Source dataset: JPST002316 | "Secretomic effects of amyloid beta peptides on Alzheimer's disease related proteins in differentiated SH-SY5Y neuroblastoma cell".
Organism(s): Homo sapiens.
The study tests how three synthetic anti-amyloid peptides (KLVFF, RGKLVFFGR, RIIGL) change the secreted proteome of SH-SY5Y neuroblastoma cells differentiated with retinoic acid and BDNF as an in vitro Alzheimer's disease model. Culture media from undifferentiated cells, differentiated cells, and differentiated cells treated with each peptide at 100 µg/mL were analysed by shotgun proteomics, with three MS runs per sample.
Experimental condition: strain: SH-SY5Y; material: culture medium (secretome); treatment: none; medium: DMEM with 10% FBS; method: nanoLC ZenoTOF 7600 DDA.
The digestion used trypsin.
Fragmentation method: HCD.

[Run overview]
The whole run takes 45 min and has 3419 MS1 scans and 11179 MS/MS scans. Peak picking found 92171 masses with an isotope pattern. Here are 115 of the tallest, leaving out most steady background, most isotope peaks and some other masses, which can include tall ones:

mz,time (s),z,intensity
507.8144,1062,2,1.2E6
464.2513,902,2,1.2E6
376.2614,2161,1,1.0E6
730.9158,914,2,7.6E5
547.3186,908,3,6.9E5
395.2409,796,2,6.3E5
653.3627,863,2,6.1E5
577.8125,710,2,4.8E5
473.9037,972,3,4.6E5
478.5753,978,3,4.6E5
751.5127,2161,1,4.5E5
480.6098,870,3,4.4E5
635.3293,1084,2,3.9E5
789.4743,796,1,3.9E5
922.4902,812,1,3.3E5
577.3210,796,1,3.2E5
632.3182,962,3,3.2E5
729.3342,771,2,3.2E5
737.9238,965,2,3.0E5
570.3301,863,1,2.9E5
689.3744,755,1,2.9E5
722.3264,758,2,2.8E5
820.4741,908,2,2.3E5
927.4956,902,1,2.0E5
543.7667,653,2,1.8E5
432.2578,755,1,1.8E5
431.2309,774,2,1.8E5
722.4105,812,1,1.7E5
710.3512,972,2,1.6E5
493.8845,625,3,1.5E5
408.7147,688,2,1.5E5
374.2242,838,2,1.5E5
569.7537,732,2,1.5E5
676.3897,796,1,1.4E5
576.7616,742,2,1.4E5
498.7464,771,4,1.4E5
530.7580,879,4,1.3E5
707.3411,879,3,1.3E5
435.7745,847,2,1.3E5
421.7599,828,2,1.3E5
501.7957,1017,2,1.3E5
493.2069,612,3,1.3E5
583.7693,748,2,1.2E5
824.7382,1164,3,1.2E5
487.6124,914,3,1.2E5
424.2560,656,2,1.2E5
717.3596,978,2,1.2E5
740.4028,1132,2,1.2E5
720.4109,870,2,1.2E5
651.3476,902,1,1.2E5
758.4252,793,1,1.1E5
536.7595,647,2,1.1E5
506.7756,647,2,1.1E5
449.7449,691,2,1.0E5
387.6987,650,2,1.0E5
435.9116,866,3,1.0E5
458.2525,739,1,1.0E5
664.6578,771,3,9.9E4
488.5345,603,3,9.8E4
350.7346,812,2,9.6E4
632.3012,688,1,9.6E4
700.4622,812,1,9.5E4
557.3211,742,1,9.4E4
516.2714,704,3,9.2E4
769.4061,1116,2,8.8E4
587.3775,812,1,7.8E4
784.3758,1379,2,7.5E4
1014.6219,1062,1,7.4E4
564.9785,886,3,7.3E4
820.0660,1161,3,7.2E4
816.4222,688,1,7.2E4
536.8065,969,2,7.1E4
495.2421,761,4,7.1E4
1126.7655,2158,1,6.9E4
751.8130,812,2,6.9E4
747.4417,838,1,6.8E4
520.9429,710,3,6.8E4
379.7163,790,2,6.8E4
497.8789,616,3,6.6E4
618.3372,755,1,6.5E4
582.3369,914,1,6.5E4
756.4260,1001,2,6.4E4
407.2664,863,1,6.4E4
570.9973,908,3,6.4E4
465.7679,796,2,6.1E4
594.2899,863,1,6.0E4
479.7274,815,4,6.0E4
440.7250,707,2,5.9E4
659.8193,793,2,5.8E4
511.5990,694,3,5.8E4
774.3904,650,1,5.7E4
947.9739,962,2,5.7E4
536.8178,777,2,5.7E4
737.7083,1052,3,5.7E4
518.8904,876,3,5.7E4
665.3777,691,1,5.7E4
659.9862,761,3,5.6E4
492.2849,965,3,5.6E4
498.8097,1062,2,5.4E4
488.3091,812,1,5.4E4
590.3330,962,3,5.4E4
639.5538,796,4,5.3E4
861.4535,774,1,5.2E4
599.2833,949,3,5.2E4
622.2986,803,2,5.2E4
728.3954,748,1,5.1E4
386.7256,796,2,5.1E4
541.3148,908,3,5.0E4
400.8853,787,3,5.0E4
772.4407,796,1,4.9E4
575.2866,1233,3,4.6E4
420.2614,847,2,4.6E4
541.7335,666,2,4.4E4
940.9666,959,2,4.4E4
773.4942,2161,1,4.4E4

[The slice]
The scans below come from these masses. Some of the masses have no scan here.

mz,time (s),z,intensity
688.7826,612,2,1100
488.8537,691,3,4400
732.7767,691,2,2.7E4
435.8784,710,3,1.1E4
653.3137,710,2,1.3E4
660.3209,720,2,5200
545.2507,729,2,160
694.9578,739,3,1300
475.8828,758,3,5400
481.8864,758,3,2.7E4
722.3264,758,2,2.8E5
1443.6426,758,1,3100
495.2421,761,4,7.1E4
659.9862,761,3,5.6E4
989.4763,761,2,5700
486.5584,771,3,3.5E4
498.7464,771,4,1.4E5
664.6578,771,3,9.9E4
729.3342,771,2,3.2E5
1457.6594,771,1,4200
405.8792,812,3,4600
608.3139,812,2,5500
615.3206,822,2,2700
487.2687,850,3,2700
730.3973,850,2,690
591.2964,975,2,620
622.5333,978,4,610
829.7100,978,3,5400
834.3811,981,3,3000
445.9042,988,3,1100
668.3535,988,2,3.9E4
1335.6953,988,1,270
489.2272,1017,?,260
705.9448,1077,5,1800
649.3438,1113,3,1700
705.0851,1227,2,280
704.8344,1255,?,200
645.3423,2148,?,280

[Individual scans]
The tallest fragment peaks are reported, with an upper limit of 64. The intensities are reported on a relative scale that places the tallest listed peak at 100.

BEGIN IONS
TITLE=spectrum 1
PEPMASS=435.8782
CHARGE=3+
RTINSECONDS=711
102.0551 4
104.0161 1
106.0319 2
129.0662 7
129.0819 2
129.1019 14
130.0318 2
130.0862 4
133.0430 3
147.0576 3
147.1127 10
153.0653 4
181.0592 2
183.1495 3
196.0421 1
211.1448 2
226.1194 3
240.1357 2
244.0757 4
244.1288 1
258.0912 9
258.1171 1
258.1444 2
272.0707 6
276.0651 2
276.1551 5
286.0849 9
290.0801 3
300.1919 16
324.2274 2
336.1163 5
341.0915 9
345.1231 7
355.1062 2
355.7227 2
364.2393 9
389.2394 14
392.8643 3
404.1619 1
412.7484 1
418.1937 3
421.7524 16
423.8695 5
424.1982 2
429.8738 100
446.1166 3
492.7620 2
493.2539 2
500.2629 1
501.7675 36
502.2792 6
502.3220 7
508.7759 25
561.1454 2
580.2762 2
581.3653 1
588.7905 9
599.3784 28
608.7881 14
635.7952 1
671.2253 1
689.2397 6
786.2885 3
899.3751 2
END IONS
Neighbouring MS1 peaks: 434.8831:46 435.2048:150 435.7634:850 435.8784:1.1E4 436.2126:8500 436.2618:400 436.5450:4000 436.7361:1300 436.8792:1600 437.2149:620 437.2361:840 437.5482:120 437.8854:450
Peak assignments:
147.11 → y1
276.16 → y2
389.24 → y3
502.32 → y4
599.38 → y5
300.19 → y5++
364.24 → y6++
508.78 → y8++
588.79 → y9++
392.86 → y9+++
290.08 → b2
129.10 → y1-H2O
130.09 → y1-NH3
258.14 → y2-H2O
581.37 → y5-H2O
355.72 → y6-NH3++
500.26 → y8-NH3++
580.28 → y9-NH3++
272.07 → b2-H2O
561.15 → b4-H2O
689.24 → b5-H2O
345.12 → b5-H2O++
786.29 → b6-H2O
899.38 → b7-H2O
102.06 → a1
429.87 → p-H2O+++
183.15 → internal-PL-CO
211.14 → internal-PL
324.23 → internal-PLL
133.04 → C(cam) immonium
Best candidate: EC(+57.02)C(+57.02)EKPLLEK
Reliability: secure, 99%
Next best: none

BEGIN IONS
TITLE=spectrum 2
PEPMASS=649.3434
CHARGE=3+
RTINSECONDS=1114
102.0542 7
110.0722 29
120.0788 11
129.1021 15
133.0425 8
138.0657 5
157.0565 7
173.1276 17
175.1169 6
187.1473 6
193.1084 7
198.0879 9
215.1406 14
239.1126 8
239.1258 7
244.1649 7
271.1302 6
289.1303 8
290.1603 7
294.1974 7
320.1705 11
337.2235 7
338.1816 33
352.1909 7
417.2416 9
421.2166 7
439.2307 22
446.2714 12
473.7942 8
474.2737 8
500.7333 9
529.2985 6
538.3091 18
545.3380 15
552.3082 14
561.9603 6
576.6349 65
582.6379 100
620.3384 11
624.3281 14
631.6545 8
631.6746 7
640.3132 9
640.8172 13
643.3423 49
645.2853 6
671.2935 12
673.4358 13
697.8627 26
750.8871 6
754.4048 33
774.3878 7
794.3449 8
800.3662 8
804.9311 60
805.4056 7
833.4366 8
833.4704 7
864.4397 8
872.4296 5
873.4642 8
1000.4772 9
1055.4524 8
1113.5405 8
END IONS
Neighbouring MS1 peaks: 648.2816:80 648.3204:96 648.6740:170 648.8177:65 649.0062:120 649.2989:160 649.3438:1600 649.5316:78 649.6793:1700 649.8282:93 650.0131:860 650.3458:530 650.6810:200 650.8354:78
Peak assignments:
175.12 → y1
446.27 → y4
545.34 → y5
673.44 → y6
337.22 → y6++
833.47 → y7
417.24 → y7++
538.31 → y9++
624.33 → y11++
697.86 → y12++
754.40 → y13++
804.93 → y14++
873.46 → y15++
582.64 → y15+++
620.34 → y16+++
338.18 → b3
439.23 → b4
552.31 → b5
1000.48 → b9
500.73 → b9++
1113.54 → b10
750.89 → b13++
529.30 → y9-H2O++
864.44 → y15-H2O++
320.17 → b3-H2O
421.22 → b4-H2O
173.13 → a2
643.34 → p-H2O+++
215.14 → internal-TL
239.11 → internal-HT
102.05 → E immonium
110.07 → H immonium
120.08 → F immonium
133.04 → C(cam) immonium
Best candidate: SLHTLFGDELC(+57.02)KVASLR
Reliability: secure, 99%
Next best: none

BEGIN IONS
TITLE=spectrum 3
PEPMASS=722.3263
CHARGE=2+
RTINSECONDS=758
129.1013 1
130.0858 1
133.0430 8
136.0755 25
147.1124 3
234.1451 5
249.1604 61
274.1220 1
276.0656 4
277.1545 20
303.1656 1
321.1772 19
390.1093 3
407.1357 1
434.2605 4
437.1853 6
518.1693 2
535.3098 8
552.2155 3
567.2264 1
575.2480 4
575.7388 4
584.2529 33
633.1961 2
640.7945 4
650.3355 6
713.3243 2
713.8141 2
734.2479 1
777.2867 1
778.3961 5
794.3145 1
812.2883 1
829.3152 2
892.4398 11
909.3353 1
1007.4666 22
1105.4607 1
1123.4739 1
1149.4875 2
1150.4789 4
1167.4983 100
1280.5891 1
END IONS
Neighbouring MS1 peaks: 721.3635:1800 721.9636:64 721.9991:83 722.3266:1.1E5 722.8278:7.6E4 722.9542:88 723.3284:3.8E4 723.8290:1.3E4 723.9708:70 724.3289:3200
Peak assignments:
147.11 → y1
234.15 → y2
321.18 → y3
434.26 → y4
535.31 → y5
650.34 → y6
778.40 → y7
892.44 → y8
1007.47 → y9
1167.50 → y10
584.25 → y10++
1280.59 → y11
640.79 → y11++
277.15 → b2
437.19 → b3
552.22 → b4
794.31 → b6
909.34 → b7
1123.47 → b9
129.10 → y1-H2O
130.09 → y1-NH3
303.17 → y3-H2O
1149.49 → y10-H2O
1150.48 → y10-NH3
575.25 → y10-H2O++
575.74 → y10-NH3++
777.29 → b6-NH3
1105.46 → b9-H2O
249.16 → a2
713.32 → p-H2O++
713.81 → p-NH3++
274.12 → internal-IC(+57.02)
276.07 → internal-C(+57.02)D
390.11 → internal-C(+57.02)DN
518.17 → internal-C(+57.02)DNQ
133.04 → C(cam) immonium
136.08 → Y immonium
Best candidate: YIC(+57.02)DNQDTISSK
Reliability: secure, 99%
Next best: none

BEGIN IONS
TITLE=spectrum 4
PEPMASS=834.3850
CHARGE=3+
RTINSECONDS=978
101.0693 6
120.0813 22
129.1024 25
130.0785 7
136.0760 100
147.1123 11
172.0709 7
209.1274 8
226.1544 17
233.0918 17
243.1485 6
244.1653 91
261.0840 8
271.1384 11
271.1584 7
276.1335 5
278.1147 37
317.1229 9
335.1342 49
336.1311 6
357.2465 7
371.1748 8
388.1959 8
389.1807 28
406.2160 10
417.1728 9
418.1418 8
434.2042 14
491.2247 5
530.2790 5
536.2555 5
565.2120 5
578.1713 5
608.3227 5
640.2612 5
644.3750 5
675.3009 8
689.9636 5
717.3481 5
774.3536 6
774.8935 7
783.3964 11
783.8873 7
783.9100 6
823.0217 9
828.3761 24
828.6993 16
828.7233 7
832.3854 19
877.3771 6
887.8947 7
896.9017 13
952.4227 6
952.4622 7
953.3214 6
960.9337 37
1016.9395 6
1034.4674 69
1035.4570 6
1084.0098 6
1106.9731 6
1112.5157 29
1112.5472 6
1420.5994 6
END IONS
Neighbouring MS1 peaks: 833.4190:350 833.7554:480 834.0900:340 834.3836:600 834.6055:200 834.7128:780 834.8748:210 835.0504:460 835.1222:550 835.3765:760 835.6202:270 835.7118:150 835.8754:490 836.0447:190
Peak assignments:
147.11 → y1
244.17 → y2
357.25 → y3
644.38 → y5
608.32 → y11++
832.39 → y14++
896.90 → y15++
960.93 → y16++
1034.47 → y17++
1084.01 → y18++
1112.52 → y19++
278.11 → b2
335.13 → b3
434.20 → b4
129.10 → y1-H2O
226.15 → y2-H2O
887.89 → y15-H2O++
952.42 → y16-NH3++
261.08 → b2-NH3
317.12 → b3-H2O
417.17 → b4-NH3
828.38 → p-H2O+++
828.70 → p-NH3+++
172.07 → internal-NG
271.14 → internal-NGV
276.13 → internal-FQ
418.14 → internal-QEC(+57.02)
578.17 → internal-QEC(+57.02)C(+57.02)
101.07 → Q immonium
120.08 → F immonium
136.08 → Y immonium
Best candidate: YNGVFQEC(+57.02)C(+57.02)QAEDKGAC(+71.04)LLPK
Reliability: favoured, 70%
Next best: none

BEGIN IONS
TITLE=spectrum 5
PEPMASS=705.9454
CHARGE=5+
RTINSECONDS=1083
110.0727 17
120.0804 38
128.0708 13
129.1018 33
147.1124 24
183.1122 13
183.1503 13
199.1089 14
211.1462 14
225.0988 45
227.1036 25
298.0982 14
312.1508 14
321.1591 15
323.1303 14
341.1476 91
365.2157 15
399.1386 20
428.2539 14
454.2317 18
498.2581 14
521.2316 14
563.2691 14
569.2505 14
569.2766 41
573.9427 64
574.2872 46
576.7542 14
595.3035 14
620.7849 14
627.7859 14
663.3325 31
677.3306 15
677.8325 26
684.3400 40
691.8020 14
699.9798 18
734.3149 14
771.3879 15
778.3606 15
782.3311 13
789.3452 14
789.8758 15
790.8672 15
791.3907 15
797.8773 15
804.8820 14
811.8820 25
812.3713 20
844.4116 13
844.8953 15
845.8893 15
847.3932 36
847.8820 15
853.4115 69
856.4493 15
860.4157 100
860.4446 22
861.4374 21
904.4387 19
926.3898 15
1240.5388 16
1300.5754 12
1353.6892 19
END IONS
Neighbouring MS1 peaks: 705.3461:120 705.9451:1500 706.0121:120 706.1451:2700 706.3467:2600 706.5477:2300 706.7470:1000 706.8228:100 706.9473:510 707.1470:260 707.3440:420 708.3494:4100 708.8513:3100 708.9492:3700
Peak assignments:
147.11 → y1
521.23 → y4
563.27 → y9++
811.88 → y14++
860.42 → y15++
573.94 → y15+++
225.10 → b2
569.25 → b5
926.39 → b8
1240.54 → b11
620.78 → b11++
677.33 → b12++
847.39 → b15++
129.10 → y1-H2O
576.75 → b10-NH3++
341.15 → internal-PEN
454.23 → internal-IPEN
498.26 → internal-PLTAD
595.30 → internal-PPLTAD
110.07 → H immonium
120.08 → F immonium
Best candidate: SHC(+57.02)IAEVEKDAIPENLPPLTADFAED(+14.02)KDVC(+57.02)K
Reliability: outside chance, 20%
Next best: SHC(+57.02)IAEVEKDAIPENLPPLTADFAEDK(+14.02)DVC(+57.02)K - outside chance, 10%; SHC(+57.02)IAEVEKDAIPENLPPLTADFAE(+14.02)DKDVC(+57.02)K - outside chance, 5%

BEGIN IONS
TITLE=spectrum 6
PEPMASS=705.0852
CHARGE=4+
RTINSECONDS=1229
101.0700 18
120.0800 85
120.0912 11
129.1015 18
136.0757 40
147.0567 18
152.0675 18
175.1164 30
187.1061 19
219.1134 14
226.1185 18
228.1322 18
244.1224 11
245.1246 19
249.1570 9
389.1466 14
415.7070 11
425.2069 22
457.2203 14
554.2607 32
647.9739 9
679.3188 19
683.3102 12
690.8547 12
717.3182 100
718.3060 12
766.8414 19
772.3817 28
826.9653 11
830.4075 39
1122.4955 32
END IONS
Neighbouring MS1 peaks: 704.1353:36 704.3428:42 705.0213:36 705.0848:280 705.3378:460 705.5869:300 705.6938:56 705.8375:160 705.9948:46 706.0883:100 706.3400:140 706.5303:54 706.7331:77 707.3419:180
Peak assignments: none made
Best candidate: no confident match

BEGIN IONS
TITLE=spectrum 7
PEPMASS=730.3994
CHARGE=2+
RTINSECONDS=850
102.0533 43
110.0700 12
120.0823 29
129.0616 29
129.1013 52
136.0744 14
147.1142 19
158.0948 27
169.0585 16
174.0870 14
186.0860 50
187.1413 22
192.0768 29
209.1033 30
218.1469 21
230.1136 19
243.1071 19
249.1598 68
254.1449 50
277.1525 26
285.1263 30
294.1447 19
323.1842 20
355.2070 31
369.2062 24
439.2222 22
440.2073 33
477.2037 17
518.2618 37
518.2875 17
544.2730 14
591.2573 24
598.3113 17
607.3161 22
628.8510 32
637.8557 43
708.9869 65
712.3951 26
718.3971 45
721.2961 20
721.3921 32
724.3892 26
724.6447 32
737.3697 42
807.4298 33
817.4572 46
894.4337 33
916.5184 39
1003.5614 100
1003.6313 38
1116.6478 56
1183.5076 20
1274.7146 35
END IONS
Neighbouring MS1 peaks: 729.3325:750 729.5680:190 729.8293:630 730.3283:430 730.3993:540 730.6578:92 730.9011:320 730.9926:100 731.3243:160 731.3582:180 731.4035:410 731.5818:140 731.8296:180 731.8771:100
Peak assignments:
147.11 → y1
218.15 → y2
355.21 → y3
718.40 → y6
817.46 → y7
916.52 → y8
1003.56 → y9
1116.65 → y10
1274.71 → y12
637.86 → y12++
186.09 → b2
243.11 → b3
544.27 → b6
129.10 → y1-H2O
628.85 → y12-H2O++
169.06 → b2-NH3
439.22 → b5-H2O
440.21 → b5-NH3
724.39 → b8-H2O
158.09 → a2
721.39 → p-H2O++
209.10 → internal-HA
110.07 → H immonium
136.07 → Y immonium
Best candidate: GQGTLSVVTVYHAK
Reliability: secure, 99%
Next best: none

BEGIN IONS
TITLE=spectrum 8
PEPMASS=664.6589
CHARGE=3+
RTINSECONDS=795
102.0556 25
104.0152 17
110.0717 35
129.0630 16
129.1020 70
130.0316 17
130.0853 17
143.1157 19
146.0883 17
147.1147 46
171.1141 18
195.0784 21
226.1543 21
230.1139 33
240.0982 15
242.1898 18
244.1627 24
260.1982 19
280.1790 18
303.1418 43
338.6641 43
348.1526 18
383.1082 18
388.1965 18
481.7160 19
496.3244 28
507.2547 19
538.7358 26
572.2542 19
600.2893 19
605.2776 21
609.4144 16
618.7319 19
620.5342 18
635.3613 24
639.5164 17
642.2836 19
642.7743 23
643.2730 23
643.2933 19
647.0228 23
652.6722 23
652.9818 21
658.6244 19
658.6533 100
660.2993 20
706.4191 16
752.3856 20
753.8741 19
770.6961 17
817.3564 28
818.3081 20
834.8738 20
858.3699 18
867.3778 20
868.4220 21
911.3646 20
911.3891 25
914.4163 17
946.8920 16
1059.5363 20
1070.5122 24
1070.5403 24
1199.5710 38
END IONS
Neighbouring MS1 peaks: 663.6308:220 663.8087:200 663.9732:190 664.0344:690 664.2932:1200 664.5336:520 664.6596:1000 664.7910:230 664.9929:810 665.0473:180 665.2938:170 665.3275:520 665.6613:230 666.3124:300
Peak assignments: none made
Best candidate: unknown

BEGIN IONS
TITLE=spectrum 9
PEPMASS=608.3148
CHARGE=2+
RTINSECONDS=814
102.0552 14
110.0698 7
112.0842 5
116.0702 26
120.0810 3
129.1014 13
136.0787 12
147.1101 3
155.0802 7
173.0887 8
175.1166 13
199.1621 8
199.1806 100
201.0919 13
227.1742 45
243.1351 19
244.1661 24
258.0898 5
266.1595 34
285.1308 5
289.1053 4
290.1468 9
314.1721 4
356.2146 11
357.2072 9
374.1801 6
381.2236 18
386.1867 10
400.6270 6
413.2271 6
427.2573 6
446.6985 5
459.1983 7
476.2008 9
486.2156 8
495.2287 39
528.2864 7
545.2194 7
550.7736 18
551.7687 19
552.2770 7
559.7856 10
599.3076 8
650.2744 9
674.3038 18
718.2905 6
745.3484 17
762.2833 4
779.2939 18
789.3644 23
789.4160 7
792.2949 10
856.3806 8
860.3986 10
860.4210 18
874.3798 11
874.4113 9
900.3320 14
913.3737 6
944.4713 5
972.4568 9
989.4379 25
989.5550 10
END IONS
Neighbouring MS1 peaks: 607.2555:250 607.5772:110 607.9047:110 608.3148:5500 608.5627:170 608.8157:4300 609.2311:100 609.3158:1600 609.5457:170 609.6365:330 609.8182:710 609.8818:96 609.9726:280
Peak assignments:
116.07 → y1
244.17 → y2
381.22 → y3
528.29 → y4
789.36 → y6
860.40 → y7
989.44 → y8
495.23 → y8++
551.77 → y9++
227.17 → b2
356.21 → b3
427.26 → b4
972.46 → b8
550.77 → b9++
386.19 → y6-H2O++
486.22 → y8-H2O++
199.18 → a2
599.31 → p-H2O++
243.14 → internal-LE
266.16 → internal-HK
285.13 → internal-FH
314.17 → internal-LEA
413.23 → internal-FHK
102.06 → E immonium
110.07 → H immonium
120.08 → F immonium
Best candidate: LLEAC(+57.02)TFHKP
Reliability: secure, 99%
Next best: none

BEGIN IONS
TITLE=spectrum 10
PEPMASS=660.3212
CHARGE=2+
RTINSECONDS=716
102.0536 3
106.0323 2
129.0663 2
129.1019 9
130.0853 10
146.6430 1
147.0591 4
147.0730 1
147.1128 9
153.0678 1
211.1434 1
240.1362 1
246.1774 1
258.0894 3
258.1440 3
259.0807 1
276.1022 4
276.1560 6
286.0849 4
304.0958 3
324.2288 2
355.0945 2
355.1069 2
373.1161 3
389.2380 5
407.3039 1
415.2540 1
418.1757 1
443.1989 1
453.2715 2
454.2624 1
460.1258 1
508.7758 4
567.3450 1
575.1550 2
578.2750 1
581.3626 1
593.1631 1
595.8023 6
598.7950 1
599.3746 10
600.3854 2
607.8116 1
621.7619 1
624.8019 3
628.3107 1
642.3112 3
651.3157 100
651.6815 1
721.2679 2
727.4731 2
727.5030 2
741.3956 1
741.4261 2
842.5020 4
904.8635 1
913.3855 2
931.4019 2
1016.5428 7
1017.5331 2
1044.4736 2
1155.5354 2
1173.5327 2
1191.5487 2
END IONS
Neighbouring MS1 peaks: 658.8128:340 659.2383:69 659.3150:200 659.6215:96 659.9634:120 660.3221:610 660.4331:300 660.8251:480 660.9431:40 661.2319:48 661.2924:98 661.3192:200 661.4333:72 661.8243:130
Against scan 1, the neutral mass is about 14.02 Da heavier. Shared peaks include that scan's y1, y2, y3, y5 and y8++. Moved by the same mass: scan 1's b2 to 304.10.
Peak assignments:
147.11 → y1
276.16 → y2
389.24 → y3
599.37 → y5
727.47 → y6
1016.54 → y8
508.78 → y8++
304.10 → b2
593.16 → b4
721.27 → b5
931.40 → b7
1044.47 → b8
1173.53 → b9
129.10 → y1-H2O
130.09 → y1-NH3
258.14 → y2-H2O
581.36 → y5-H2O
286.08 → b2-H2O
575.16 → b4-H2O
913.39 → b7-H2O
1155.54 → b9-H2O
276.10 → a2
651.32 → p-H2O++
211.14 → internal-PL
324.23 → internal-PLL
418.18 → internal-C(+57.02)EK
453.27 → internal-PLLE
102.05 → E immonium
Best candidate: E(+14.02)C(+57.02)C(+57.02)EKPLLEK
Reliability: probable, 90%
Next best: none

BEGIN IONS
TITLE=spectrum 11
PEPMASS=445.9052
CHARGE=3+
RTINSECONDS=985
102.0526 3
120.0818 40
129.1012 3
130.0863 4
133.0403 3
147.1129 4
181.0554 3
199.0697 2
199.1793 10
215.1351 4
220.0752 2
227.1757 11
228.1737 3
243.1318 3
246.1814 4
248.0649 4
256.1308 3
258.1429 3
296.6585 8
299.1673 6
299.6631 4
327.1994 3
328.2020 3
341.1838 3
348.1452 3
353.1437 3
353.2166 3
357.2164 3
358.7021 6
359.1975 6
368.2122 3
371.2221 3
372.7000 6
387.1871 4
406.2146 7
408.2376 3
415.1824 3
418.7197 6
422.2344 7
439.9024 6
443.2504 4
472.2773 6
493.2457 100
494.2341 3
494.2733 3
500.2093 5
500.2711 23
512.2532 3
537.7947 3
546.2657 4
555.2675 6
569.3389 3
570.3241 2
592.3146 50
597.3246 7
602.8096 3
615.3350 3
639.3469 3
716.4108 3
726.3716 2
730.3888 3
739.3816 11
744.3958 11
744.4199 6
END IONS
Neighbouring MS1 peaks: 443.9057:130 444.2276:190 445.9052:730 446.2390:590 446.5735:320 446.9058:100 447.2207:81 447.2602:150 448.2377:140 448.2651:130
Peak assignments:
147.11 → y1
246.18 → y2
406.21 → y3
493.25 → y4
592.31 → y5
296.66 → y5++
739.38 → y6
418.72 → y7++
555.27 → y10++
227.18 → b2
443.25 → b4
500.27 → b5
597.32 → b6
744.40 → b7
129.10 → y1-H2O
130.09 → y1-NH3
546.27 → y10-H2O++
602.81 → y11-H2O++
199.18 → a2
472.28 → a5
439.90 → p-H2O+++
243.13 → internal-LE
387.19 → internal-LESG
120.08 → F immonium
Best candidate: ILESGPFVSC(+57.02)VK
Reliability: secure, 99%
Next best: none

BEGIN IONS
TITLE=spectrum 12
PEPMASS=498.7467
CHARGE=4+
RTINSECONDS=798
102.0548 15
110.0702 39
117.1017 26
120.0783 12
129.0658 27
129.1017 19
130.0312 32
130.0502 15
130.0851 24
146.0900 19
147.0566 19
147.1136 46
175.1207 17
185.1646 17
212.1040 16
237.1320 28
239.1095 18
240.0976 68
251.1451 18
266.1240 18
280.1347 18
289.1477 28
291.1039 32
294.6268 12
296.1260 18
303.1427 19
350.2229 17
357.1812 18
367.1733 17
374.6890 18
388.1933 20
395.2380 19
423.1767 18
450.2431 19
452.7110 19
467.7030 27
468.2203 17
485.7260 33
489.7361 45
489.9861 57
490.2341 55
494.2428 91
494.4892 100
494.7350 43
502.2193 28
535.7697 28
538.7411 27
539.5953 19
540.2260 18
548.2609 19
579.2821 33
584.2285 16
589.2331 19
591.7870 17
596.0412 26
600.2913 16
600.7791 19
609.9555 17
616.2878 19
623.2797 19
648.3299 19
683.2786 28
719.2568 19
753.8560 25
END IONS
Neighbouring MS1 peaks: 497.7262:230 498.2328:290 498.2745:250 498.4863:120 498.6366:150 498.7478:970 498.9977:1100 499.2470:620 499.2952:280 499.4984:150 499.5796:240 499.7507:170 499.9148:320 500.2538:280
Peak assignments: none made
Best candidate: unassigned

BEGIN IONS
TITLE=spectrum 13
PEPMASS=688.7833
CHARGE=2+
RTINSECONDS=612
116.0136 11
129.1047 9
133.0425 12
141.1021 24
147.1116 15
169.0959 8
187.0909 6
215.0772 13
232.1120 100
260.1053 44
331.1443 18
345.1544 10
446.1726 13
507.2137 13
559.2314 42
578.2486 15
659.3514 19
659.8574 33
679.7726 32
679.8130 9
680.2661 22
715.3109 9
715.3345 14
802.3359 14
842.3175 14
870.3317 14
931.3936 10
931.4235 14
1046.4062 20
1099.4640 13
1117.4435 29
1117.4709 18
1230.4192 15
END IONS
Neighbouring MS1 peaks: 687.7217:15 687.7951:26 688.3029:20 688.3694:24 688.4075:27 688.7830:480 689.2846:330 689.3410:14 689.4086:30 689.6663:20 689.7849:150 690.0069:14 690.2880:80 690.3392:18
Peak assignments: none made
Best candidate: unassigned

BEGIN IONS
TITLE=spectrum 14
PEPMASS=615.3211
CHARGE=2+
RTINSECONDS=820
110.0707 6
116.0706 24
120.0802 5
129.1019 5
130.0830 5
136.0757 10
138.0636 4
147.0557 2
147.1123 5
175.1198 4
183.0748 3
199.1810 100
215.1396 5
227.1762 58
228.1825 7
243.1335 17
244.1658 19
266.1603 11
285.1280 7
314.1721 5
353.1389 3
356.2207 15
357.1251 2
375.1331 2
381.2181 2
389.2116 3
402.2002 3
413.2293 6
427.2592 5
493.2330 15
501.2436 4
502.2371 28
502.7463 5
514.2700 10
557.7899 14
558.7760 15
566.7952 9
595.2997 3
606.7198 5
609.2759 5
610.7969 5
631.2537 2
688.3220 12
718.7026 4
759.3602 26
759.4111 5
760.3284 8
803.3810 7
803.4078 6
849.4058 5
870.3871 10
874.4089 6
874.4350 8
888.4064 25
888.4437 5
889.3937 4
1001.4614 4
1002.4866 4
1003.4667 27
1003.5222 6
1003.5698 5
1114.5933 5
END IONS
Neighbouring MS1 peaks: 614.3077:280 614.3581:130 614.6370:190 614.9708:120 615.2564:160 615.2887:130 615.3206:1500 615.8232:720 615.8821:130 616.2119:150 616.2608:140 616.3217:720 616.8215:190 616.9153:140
Against scan 9, the neutral mass is about 14.01 Da heavier. Shared peaks include scan 9's b2, b3, b4, y1, y2 and y3. Moved by the same mass, divided by the ion's charge: that scan's b9++ to 557.79, y6 to 803.38, y8 to 1003.47, y8++ to 502.24, y9++ to 558.78.
Peak assignments:
116.07 → y1
244.17 → y2
381.22 → y3
803.38 → y6
402.20 → y6++
874.44 → y7
1003.47 → y8
502.24 → y8++
558.78 → y9++
227.18 → b2
356.22 → b3
427.26 → b4
849.41 → b7
1114.59 → b9
557.79 → b9++
493.23 → y8-H2O++
199.18 → a2
215.14 → internal-LE-CO
243.13 → internal-LE
266.16 → internal-HK
314.17 → internal-LEA
357.13 → internal-EAC(+71.04)-H2O
375.13 → internal-EAC(+71.04)
413.23 → internal-FHK
110.07 → H immonium
120.08 → F immonium
Best candidate: LLEAC(+71.04)TFHKP
Reliability: favoured, 70%
Next best: none

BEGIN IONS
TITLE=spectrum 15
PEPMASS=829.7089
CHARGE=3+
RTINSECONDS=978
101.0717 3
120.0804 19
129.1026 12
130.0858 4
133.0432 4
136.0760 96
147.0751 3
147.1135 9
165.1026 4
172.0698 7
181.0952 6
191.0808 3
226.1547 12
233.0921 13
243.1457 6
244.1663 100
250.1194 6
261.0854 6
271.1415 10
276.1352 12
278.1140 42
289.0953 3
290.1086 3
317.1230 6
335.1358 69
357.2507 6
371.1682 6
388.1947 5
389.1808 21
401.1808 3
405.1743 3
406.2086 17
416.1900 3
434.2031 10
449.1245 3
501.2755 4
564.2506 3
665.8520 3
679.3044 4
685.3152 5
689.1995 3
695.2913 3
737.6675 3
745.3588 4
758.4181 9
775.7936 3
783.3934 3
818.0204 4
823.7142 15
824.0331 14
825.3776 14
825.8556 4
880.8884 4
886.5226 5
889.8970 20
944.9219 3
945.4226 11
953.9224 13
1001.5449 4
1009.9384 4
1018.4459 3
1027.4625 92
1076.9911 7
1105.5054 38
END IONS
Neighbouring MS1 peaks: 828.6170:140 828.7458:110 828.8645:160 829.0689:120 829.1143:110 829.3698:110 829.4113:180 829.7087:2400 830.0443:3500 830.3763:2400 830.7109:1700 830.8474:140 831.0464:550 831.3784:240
Peak assignments:
147.11 → y1
244.17 → y2
357.25 → y3
758.42 → y7
886.52 → y8
1001.54 → y9
501.28 → y9++
745.36 → y13++
825.38 → y14++
889.90 → y15++
953.92 → y16++
1027.46 → y17++
1076.99 → y18++
1105.51 → y19++
278.11 → b2
335.14 → b3
434.20 → b4
129.10 → y1-H2O
130.09 → y1-NH3
226.15 → y2-H2O
880.89 → y15-H2O++
944.92 → y16-H2O++
945.42 → y16-NH3++
1018.45 → y17-H2O++
261.09 → b2-NH3
317.12 → b3-H2O
416.19 → b4-H2O
564.25 → b5-NH3
250.12 → a2
406.21 → a4
823.71 → p-H2O+++
824.03 → p-NH3+++
172.07 → internal-NG
271.14 → internal-NGV
276.14 → internal-FQ
289.10 → internal-C(+57.02)Q
405.17 → internal-FQE
449.12 → internal-C(+57.02)C(+57.02)Q
101.07 → Q immonium
120.08 → F immonium
133.04 → C(cam) immonium
136.08 → Y immonium
Best candidate: YNGVFQEC(+57.02)C(+57.02)QAEDKGAC(+57.02)LLPK
Reliability: secure, 99%
Next best: none

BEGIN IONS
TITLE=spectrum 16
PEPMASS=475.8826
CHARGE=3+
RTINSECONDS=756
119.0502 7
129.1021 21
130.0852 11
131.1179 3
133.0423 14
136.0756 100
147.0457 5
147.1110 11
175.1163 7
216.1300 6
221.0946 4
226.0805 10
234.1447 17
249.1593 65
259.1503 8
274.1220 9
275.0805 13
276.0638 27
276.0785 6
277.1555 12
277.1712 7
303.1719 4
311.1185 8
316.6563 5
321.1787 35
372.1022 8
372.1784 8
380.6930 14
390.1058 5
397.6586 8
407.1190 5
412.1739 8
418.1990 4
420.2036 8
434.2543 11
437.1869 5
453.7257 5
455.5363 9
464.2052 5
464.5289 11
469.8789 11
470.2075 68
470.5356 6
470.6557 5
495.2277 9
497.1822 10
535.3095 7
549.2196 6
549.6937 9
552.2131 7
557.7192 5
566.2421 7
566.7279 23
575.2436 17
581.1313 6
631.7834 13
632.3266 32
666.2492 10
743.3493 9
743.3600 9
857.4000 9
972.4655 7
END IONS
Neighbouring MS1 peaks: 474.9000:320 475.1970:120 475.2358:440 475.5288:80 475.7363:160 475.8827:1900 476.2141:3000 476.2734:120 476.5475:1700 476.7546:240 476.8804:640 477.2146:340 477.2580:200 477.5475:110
Against scan 3, the neutral mass is about 18.01 Da lighter. The peaks in common include scan 3's b2, b3, b4, y1, y2, y3, y4 and y5. Moved by the same mass, divided by the ion's charge: scan 3's y6 to 632.33, y10++ to 575.24, y11++ to 631.78.
Peak assignments:
147.11 → y1
234.14 → y2
321.18 → y3
434.25 → y4
535.31 → y5
632.33 → y6
380.69 → y7++
495.23 → y9++
575.24 → y10++
631.78 → y11++
277.16 → b2
437.19 → b3
552.21 → b4
666.25 → b5
129.10 → y1-H2O
130.09 → y1-NH3
216.13 → y2-H2O
303.17 → y3-H2O
259.15 → y5-H2O++
743.36 → y7-NH3
372.18 → y7-NH3++
857.40 → y8-NH3
566.24 → y10-H2O++
566.73 → y10-NH3++
249.16 → a2
469.88 → p-H2O+++
470.21 → p-NH3+++
226.08 → internal-QD(-18.01)
274.12 → internal-IC(+57.02)
276.06 → internal-C(+57.02)D
390.11 → internal-C(+57.02)DN
133.04 → C(cam) immonium
136.08 → Y immonium
Best candidate: YIC(+57.02)DNQD(-18.01)TISSK
Reliability: favoured, 65%
Next best: YIC(+57.02)DNQDT(-18.01)ISSK - outside chance, 20%

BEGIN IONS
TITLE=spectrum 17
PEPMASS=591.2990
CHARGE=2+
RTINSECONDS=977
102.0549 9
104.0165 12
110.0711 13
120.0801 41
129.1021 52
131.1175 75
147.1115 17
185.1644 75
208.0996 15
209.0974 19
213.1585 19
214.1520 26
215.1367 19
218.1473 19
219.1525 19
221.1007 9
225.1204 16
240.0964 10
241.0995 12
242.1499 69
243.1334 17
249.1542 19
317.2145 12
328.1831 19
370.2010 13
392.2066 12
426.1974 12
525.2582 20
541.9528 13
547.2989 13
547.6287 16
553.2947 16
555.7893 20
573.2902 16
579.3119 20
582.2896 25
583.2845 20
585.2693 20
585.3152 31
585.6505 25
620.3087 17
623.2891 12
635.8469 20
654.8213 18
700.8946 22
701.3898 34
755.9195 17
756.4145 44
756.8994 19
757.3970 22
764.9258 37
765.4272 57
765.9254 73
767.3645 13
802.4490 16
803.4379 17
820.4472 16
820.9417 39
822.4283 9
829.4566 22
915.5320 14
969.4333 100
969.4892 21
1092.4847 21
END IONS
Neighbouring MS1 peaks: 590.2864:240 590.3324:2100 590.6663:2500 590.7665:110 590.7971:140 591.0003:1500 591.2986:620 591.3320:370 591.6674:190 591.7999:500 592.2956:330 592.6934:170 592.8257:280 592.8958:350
Peak assignments:
147.11 → y1
317.21 → y3
620.31 → y5
767.36 → y6
969.43 → y8
213.16 → b2
328.18 → b3
129.10 → y1-H2O
185.16 → a2
582.29 → p-H2O++
120.08 → F immonium
Best candidate: VLDSFC(+57.02)E(+14.02)GLK
Reliability: probable, 90%
Next best: none

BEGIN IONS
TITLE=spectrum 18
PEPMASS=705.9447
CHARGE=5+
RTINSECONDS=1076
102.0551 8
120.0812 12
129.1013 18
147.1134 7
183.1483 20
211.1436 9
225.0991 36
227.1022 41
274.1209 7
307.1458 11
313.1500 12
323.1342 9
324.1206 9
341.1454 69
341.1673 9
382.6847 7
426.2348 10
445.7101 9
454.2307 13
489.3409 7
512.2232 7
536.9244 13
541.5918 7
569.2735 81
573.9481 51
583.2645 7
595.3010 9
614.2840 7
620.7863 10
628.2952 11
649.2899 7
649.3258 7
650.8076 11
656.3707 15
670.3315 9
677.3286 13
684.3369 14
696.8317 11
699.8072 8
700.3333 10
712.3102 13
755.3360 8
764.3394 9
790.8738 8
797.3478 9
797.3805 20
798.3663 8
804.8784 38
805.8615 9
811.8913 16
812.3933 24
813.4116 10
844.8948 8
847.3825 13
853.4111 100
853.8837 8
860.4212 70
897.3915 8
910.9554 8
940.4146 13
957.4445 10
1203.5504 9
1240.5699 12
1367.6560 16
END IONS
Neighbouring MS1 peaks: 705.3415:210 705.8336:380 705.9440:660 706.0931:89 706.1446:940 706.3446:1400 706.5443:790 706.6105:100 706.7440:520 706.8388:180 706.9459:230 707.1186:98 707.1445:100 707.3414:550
Peak assignments:
147.11 → y1
307.15 → y2
649.33 → y5
382.68 → y6++
649.29 → y11++
699.81 → y12++
804.88 → y14++
536.92 → y14+++
853.41 → y15++
569.27 → y15+++
225.10 → b2
512.22 → b4
583.26 → b5
712.31 → b6
940.41 → b8
1367.66 → b12
684.34 → b12++
797.38 → b14++
910.96 → b16++
129.10 → y1-H2O
844.89 → y15-NH3++
183.15 → internal-IP-CO
211.14 → internal-IP
227.10 → internal-PE
323.13 → internal-PEN-H2O
341.15 → internal-PEN
454.23 → internal-IPEN
102.06 → E immonium
120.08 → F immonium
Best candidate: SHC(+71.04)IAEVEKDAIPENLPPLTADFAEDKDVC(+57.02)K
Reliability: favoured, 70%
Next best: none

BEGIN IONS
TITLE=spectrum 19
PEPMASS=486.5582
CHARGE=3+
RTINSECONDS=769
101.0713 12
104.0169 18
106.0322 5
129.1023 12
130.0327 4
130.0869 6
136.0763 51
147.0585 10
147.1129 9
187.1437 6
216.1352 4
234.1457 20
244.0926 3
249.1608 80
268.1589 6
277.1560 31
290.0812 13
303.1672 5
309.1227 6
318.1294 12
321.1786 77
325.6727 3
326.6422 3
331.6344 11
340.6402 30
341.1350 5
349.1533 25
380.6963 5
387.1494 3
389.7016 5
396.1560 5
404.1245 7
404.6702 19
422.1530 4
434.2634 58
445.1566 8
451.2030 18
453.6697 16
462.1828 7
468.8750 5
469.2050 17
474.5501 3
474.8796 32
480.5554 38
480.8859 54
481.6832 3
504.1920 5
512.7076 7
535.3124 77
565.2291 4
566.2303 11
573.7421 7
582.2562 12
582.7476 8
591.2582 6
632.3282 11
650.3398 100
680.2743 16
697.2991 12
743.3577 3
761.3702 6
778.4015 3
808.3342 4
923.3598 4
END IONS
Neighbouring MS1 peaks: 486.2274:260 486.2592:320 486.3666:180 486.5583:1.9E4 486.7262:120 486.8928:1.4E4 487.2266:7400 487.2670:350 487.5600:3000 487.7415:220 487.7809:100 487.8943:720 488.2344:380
Against scan 3, the neutral mass is about 14.01 Da heavier. Shared peaks include that scan's b2, y1, y2, y3, y4, y5, y6 and y7. Moved by the same mass, divided by the ion's charge: scan 3's b3 to 451.20, b4 to 566.23, b6 to 808.33, b7 to 923.36, y10++ to 591.26.
Peak assignments:
147.11 → y1
234.15 → y2
321.18 → y3
434.26 → y4
535.31 → y5
268.16 → y5++
650.34 → y6
325.67 → y6++
778.40 → y7
389.70 → y7++
591.26 → y10++
277.16 → b2
451.20 → b3
566.23 → b4
680.27 → b5
808.33 → b6
923.36 → b7
129.10 → y1-H2O
130.09 → y1-NH3
216.14 → y2-H2O
303.17 → y3-H2O
632.33 → y6-H2O
761.37 → y7-NH3
380.70 → y7-H2O++
582.26 → y10-H2O++
582.75 → y10-NH3++
249.16 → a2
480.56 → p-H2O+++
480.89 → p-NH3+++
244.09 → internal-QD
290.08 → internal-C(+71.04)D
404.12 → internal-C(+71.04)DN
101.07 → Q immonium
136.08 → Y immonium
Best candidate: YIC(+71.04)DNQDTISSK
Reliability: probable, 90%
Next best: none

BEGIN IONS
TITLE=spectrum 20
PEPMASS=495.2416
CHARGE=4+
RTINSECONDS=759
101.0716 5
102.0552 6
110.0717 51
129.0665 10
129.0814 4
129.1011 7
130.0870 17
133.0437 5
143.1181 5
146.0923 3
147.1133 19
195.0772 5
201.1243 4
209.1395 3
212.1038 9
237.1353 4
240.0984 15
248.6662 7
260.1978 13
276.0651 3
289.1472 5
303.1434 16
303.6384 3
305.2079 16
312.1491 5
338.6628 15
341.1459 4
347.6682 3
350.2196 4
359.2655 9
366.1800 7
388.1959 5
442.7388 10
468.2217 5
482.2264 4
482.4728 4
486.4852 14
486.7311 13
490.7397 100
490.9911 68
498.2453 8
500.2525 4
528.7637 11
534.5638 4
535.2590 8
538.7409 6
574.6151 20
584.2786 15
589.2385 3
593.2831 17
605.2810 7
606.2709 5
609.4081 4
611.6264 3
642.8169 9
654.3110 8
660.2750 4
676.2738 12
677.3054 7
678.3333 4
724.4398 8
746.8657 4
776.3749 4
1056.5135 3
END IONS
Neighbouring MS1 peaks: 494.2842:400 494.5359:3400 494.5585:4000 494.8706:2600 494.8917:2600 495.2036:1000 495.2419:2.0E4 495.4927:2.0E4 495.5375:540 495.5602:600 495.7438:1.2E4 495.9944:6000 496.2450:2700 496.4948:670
Peak assignments:
147.11 → y1
260.20 → y2
359.27 → y3
248.67 → y4++
609.41 → y5
305.21 → y5++
724.44 → y6
442.74 → y7++
500.25 → y8++
1056.51 → y9
528.76 → y9++
593.28 → y10++
642.82 → y11++
678.33 → y12++
746.87 → y13++
498.25 → y13+++
574.62 → y15+++
312.15 → b5++
347.67 → b6++
129.10 → y1-H2O
130.09 → y1-NH3
584.28 → y10-H2O++
240.10 → b2-NH3
341.15 → b3-NH3
468.22 → b4-H2O
605.28 → b5-H2O
606.27 → b5-NH3
303.14 → b5-H2O++
303.64 → b5-NH3++
677.31 → b6-NH3
338.66 → b6-H2O++
776.37 → b7-NH3
388.20 → b7-H2O++
538.74 → b10-H2O++
676.27 → b12-H2O++
101.07 → a1
490.74 → p-H2O++++
490.99 → p-NH3++++
209.14 → internal-HV-CO
237.14 → internal-HV
276.07 → internal-DC(+57.02)
350.22 → internal-IHV
366.18 → internal-DIH
102.06 → E immonium
110.07 → H immonium
133.04 → C(cam) immonium
Best candidate: QQTQHAVEGDC(+57.02)DIHVLK
Reliability: secure, 99%
Next best: none

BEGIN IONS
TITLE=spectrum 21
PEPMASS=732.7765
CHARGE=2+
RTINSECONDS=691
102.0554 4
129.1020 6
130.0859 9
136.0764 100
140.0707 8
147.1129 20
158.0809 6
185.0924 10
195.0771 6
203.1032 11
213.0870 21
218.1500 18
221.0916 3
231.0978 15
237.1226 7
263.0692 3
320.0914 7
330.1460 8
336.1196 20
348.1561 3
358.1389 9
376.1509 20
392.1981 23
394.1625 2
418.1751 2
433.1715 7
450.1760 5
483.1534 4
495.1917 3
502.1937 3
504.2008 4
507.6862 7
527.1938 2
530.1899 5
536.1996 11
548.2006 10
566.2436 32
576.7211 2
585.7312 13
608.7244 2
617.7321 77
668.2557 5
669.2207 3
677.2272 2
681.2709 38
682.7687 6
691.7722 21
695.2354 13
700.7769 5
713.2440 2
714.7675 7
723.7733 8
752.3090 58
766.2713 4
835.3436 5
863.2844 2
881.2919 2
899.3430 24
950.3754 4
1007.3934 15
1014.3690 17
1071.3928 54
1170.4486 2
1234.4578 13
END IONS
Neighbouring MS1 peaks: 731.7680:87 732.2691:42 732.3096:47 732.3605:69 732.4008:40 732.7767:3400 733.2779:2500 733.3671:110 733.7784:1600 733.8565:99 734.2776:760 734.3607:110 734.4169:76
Peak assignments:
147.11 → y1
218.15 → y2
392.20 → y3
1014.37 → y8
507.69 → y8++
1071.39 → y9
536.20 → y9++
1234.46 → y10
617.73 → y10++
668.26 → y11++
231.10 → b2
394.16 → b3
129.10 → y1-H2O
130.09 → y1-NH3
950.38 → y8-CH4SO
1007.39 → y9-CH4SO
504.20 → y9-CH4SO++
527.19 → y9-H2O++
585.73 → y10-CH4SO++
608.72 → y10-H2O++
213.09 → b2-H2O
376.15 → b3-H2O
433.17 → b4-H2O
102.06 → a1
203.10 → a2
700.78 → p-CH4SO++
723.77 → p-H2O++
221.09 → internal-YG
136.08 → Y immonium
Best candidate: ETYGEM(+15.99)ADC(+57.02)C(+71.04)AK
Reliability: probable, 90%
Next best: none

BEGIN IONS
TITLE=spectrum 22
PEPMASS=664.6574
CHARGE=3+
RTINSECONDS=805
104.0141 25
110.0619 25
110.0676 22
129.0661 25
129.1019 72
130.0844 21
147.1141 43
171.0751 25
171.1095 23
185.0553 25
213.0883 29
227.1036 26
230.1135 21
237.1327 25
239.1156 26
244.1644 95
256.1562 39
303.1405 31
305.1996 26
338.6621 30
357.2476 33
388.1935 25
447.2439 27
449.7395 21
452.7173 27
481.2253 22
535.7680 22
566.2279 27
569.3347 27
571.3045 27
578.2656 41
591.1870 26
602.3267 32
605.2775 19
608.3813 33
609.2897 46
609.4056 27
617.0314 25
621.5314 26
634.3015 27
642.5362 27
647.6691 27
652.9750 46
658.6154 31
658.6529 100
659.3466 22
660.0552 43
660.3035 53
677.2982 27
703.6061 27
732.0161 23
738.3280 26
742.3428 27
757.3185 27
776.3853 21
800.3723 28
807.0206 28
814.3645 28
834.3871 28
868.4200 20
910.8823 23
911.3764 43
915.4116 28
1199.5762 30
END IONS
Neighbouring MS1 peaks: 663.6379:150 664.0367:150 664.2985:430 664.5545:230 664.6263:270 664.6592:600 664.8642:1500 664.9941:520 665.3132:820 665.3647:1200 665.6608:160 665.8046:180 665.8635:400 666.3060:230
Peak assignments: none made
Best candidate: no peptide assigned

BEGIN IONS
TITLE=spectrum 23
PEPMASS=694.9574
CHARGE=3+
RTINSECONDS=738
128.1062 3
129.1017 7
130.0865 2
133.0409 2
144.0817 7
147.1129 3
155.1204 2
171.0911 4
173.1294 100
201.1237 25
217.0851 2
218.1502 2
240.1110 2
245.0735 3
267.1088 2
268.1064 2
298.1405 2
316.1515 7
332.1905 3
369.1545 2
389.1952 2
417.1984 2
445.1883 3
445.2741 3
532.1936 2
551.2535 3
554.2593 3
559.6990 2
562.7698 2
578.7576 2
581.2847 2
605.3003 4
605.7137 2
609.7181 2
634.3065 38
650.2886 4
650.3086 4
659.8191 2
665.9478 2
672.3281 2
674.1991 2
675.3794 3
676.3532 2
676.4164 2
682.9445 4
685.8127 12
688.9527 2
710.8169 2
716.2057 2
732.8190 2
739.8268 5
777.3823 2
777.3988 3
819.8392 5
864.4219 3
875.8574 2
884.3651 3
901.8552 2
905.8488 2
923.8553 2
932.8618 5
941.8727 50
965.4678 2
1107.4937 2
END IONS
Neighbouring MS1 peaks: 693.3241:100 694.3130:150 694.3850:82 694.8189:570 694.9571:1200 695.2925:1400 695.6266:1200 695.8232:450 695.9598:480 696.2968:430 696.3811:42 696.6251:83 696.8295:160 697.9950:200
Peak assignments: none made
Best candidate: no peptide assigned

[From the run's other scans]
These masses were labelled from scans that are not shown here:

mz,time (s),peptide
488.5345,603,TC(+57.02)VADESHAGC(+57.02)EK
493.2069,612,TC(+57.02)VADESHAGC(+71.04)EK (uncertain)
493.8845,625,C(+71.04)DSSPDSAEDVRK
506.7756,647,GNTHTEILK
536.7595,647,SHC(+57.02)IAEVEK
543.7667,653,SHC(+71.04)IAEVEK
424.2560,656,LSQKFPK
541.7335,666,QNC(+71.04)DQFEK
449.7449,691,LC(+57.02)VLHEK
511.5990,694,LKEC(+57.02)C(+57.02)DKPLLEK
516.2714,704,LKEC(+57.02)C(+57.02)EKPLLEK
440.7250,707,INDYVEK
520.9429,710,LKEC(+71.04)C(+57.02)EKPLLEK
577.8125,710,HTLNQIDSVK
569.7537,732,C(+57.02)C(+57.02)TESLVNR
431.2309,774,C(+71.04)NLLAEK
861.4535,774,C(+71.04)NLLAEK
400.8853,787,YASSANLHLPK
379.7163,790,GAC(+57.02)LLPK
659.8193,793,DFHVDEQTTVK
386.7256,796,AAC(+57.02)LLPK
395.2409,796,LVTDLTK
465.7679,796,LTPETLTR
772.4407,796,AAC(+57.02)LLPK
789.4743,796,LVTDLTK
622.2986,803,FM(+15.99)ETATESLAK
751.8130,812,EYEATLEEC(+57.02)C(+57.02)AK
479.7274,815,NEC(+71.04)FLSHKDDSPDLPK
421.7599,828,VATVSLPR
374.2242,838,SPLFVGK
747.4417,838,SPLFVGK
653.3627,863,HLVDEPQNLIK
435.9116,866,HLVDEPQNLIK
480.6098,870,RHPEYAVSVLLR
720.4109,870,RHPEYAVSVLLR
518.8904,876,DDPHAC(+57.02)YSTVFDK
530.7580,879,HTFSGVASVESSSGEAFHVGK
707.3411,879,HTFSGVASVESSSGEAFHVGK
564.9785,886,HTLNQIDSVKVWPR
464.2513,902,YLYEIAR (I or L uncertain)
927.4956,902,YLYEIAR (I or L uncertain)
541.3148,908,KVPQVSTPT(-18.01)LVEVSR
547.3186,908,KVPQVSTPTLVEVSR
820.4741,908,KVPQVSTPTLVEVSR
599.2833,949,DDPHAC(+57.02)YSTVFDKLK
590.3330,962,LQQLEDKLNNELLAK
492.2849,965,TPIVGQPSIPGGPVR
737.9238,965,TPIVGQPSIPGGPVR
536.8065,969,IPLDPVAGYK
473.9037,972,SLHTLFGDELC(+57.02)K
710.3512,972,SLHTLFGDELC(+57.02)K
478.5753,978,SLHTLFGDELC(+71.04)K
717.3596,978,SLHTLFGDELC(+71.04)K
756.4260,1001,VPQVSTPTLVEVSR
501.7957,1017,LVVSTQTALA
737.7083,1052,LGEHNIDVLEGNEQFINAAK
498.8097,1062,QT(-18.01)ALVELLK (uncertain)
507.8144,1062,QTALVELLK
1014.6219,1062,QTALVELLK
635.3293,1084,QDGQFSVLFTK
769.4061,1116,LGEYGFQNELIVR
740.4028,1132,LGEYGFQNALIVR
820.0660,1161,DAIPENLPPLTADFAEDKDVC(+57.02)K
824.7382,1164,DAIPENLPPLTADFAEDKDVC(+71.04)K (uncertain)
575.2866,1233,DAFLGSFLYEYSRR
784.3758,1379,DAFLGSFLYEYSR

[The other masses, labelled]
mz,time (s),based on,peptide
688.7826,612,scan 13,not assigned
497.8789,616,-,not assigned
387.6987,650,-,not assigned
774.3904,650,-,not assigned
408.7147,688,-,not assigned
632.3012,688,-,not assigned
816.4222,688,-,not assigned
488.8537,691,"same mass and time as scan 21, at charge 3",ETYGEM(+15.99)ADC(+57.02)C(+71.04)AK
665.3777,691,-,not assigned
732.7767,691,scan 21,ETYGEM(+15.99)ADC(+57.02)C(+71.04)AK
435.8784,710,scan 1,EC(+57.02)C(+57.02)EKPLLEK
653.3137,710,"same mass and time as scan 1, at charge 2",EC(+57.02)C(+57.02)EKPLLEK
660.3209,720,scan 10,E(+14.02)C(+57.02)C(+57.02)EKPLLEK
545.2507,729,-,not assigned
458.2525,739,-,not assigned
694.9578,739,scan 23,not assigned
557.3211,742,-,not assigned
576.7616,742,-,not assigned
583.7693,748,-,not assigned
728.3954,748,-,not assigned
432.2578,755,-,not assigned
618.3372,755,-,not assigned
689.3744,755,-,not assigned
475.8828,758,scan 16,YIC(+57.02)DNQD(-18.01)TISSK (site uncertain)
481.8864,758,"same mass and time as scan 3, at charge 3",YIC(+57.02)DNQDTISSK
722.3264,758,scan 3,YIC(+57.02)DNQDTISSK
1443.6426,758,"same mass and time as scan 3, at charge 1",YIC(+57.02)DNQDTISSK
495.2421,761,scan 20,QQTQHAVEGDC(+57.02)DIHVLK
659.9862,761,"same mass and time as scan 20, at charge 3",QQTQHAVEGDC(+57.02)DIHVLK
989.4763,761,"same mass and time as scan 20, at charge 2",QQTQHAVEGDC(+57.02)DIHVLK
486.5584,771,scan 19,YIC(+71.04)DNQDTISSK
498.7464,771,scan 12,not assigned
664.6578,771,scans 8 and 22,not assigned
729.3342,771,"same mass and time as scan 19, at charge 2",YIC(+71.04)DNQDTISSK
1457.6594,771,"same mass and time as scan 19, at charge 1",YIC(+71.04)DNQDTISSK
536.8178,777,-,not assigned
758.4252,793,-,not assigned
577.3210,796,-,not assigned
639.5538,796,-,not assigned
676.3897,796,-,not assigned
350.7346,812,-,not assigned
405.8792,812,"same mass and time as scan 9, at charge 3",LLEAC(+57.02)TFHKP
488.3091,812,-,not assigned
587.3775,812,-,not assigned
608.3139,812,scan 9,LLEAC(+57.02)TFHKP
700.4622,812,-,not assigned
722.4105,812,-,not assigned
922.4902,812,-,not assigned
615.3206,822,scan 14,LLEAC(+71.04)TFHKP (uncertain)
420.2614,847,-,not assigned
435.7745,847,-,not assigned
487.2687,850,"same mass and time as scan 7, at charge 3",GQGTLSVVTVYHAK
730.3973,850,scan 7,GQGTLSVVTVYHAK
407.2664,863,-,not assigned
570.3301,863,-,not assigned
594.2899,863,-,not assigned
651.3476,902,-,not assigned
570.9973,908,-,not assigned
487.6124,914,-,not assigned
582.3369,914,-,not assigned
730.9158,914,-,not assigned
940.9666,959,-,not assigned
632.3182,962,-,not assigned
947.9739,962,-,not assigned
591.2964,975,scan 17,VLDSFC(+57.02)E(+14.02)GLK
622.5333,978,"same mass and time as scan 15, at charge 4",YNGVFQEC(+57.02)C(+57.02)QAEDKGAC(+57.02)LLPK
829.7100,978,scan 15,YNGVFQEC(+57.02)C(+57.02)QAEDKGAC(+57.02)LLPK
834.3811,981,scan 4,YNGVFQEC(+57.02)C(+57.02)QAEDKGAC(+71.04)LLPK (uncertain)
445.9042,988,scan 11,ILESGPFVSC(+57.02)VK
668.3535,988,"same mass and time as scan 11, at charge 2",ILESGPFVSC(+57.02)VK
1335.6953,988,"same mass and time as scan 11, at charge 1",ILESGPFVSC(+57.02)VK
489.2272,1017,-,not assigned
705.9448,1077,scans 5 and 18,SHC(+71.04)IAEVEKDAIPENLPPLTADFAEDKDVC(+57.02)K (uncertain)
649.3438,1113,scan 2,SLHTLFGDELC(+57.02)KVASLR
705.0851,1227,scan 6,not assigned
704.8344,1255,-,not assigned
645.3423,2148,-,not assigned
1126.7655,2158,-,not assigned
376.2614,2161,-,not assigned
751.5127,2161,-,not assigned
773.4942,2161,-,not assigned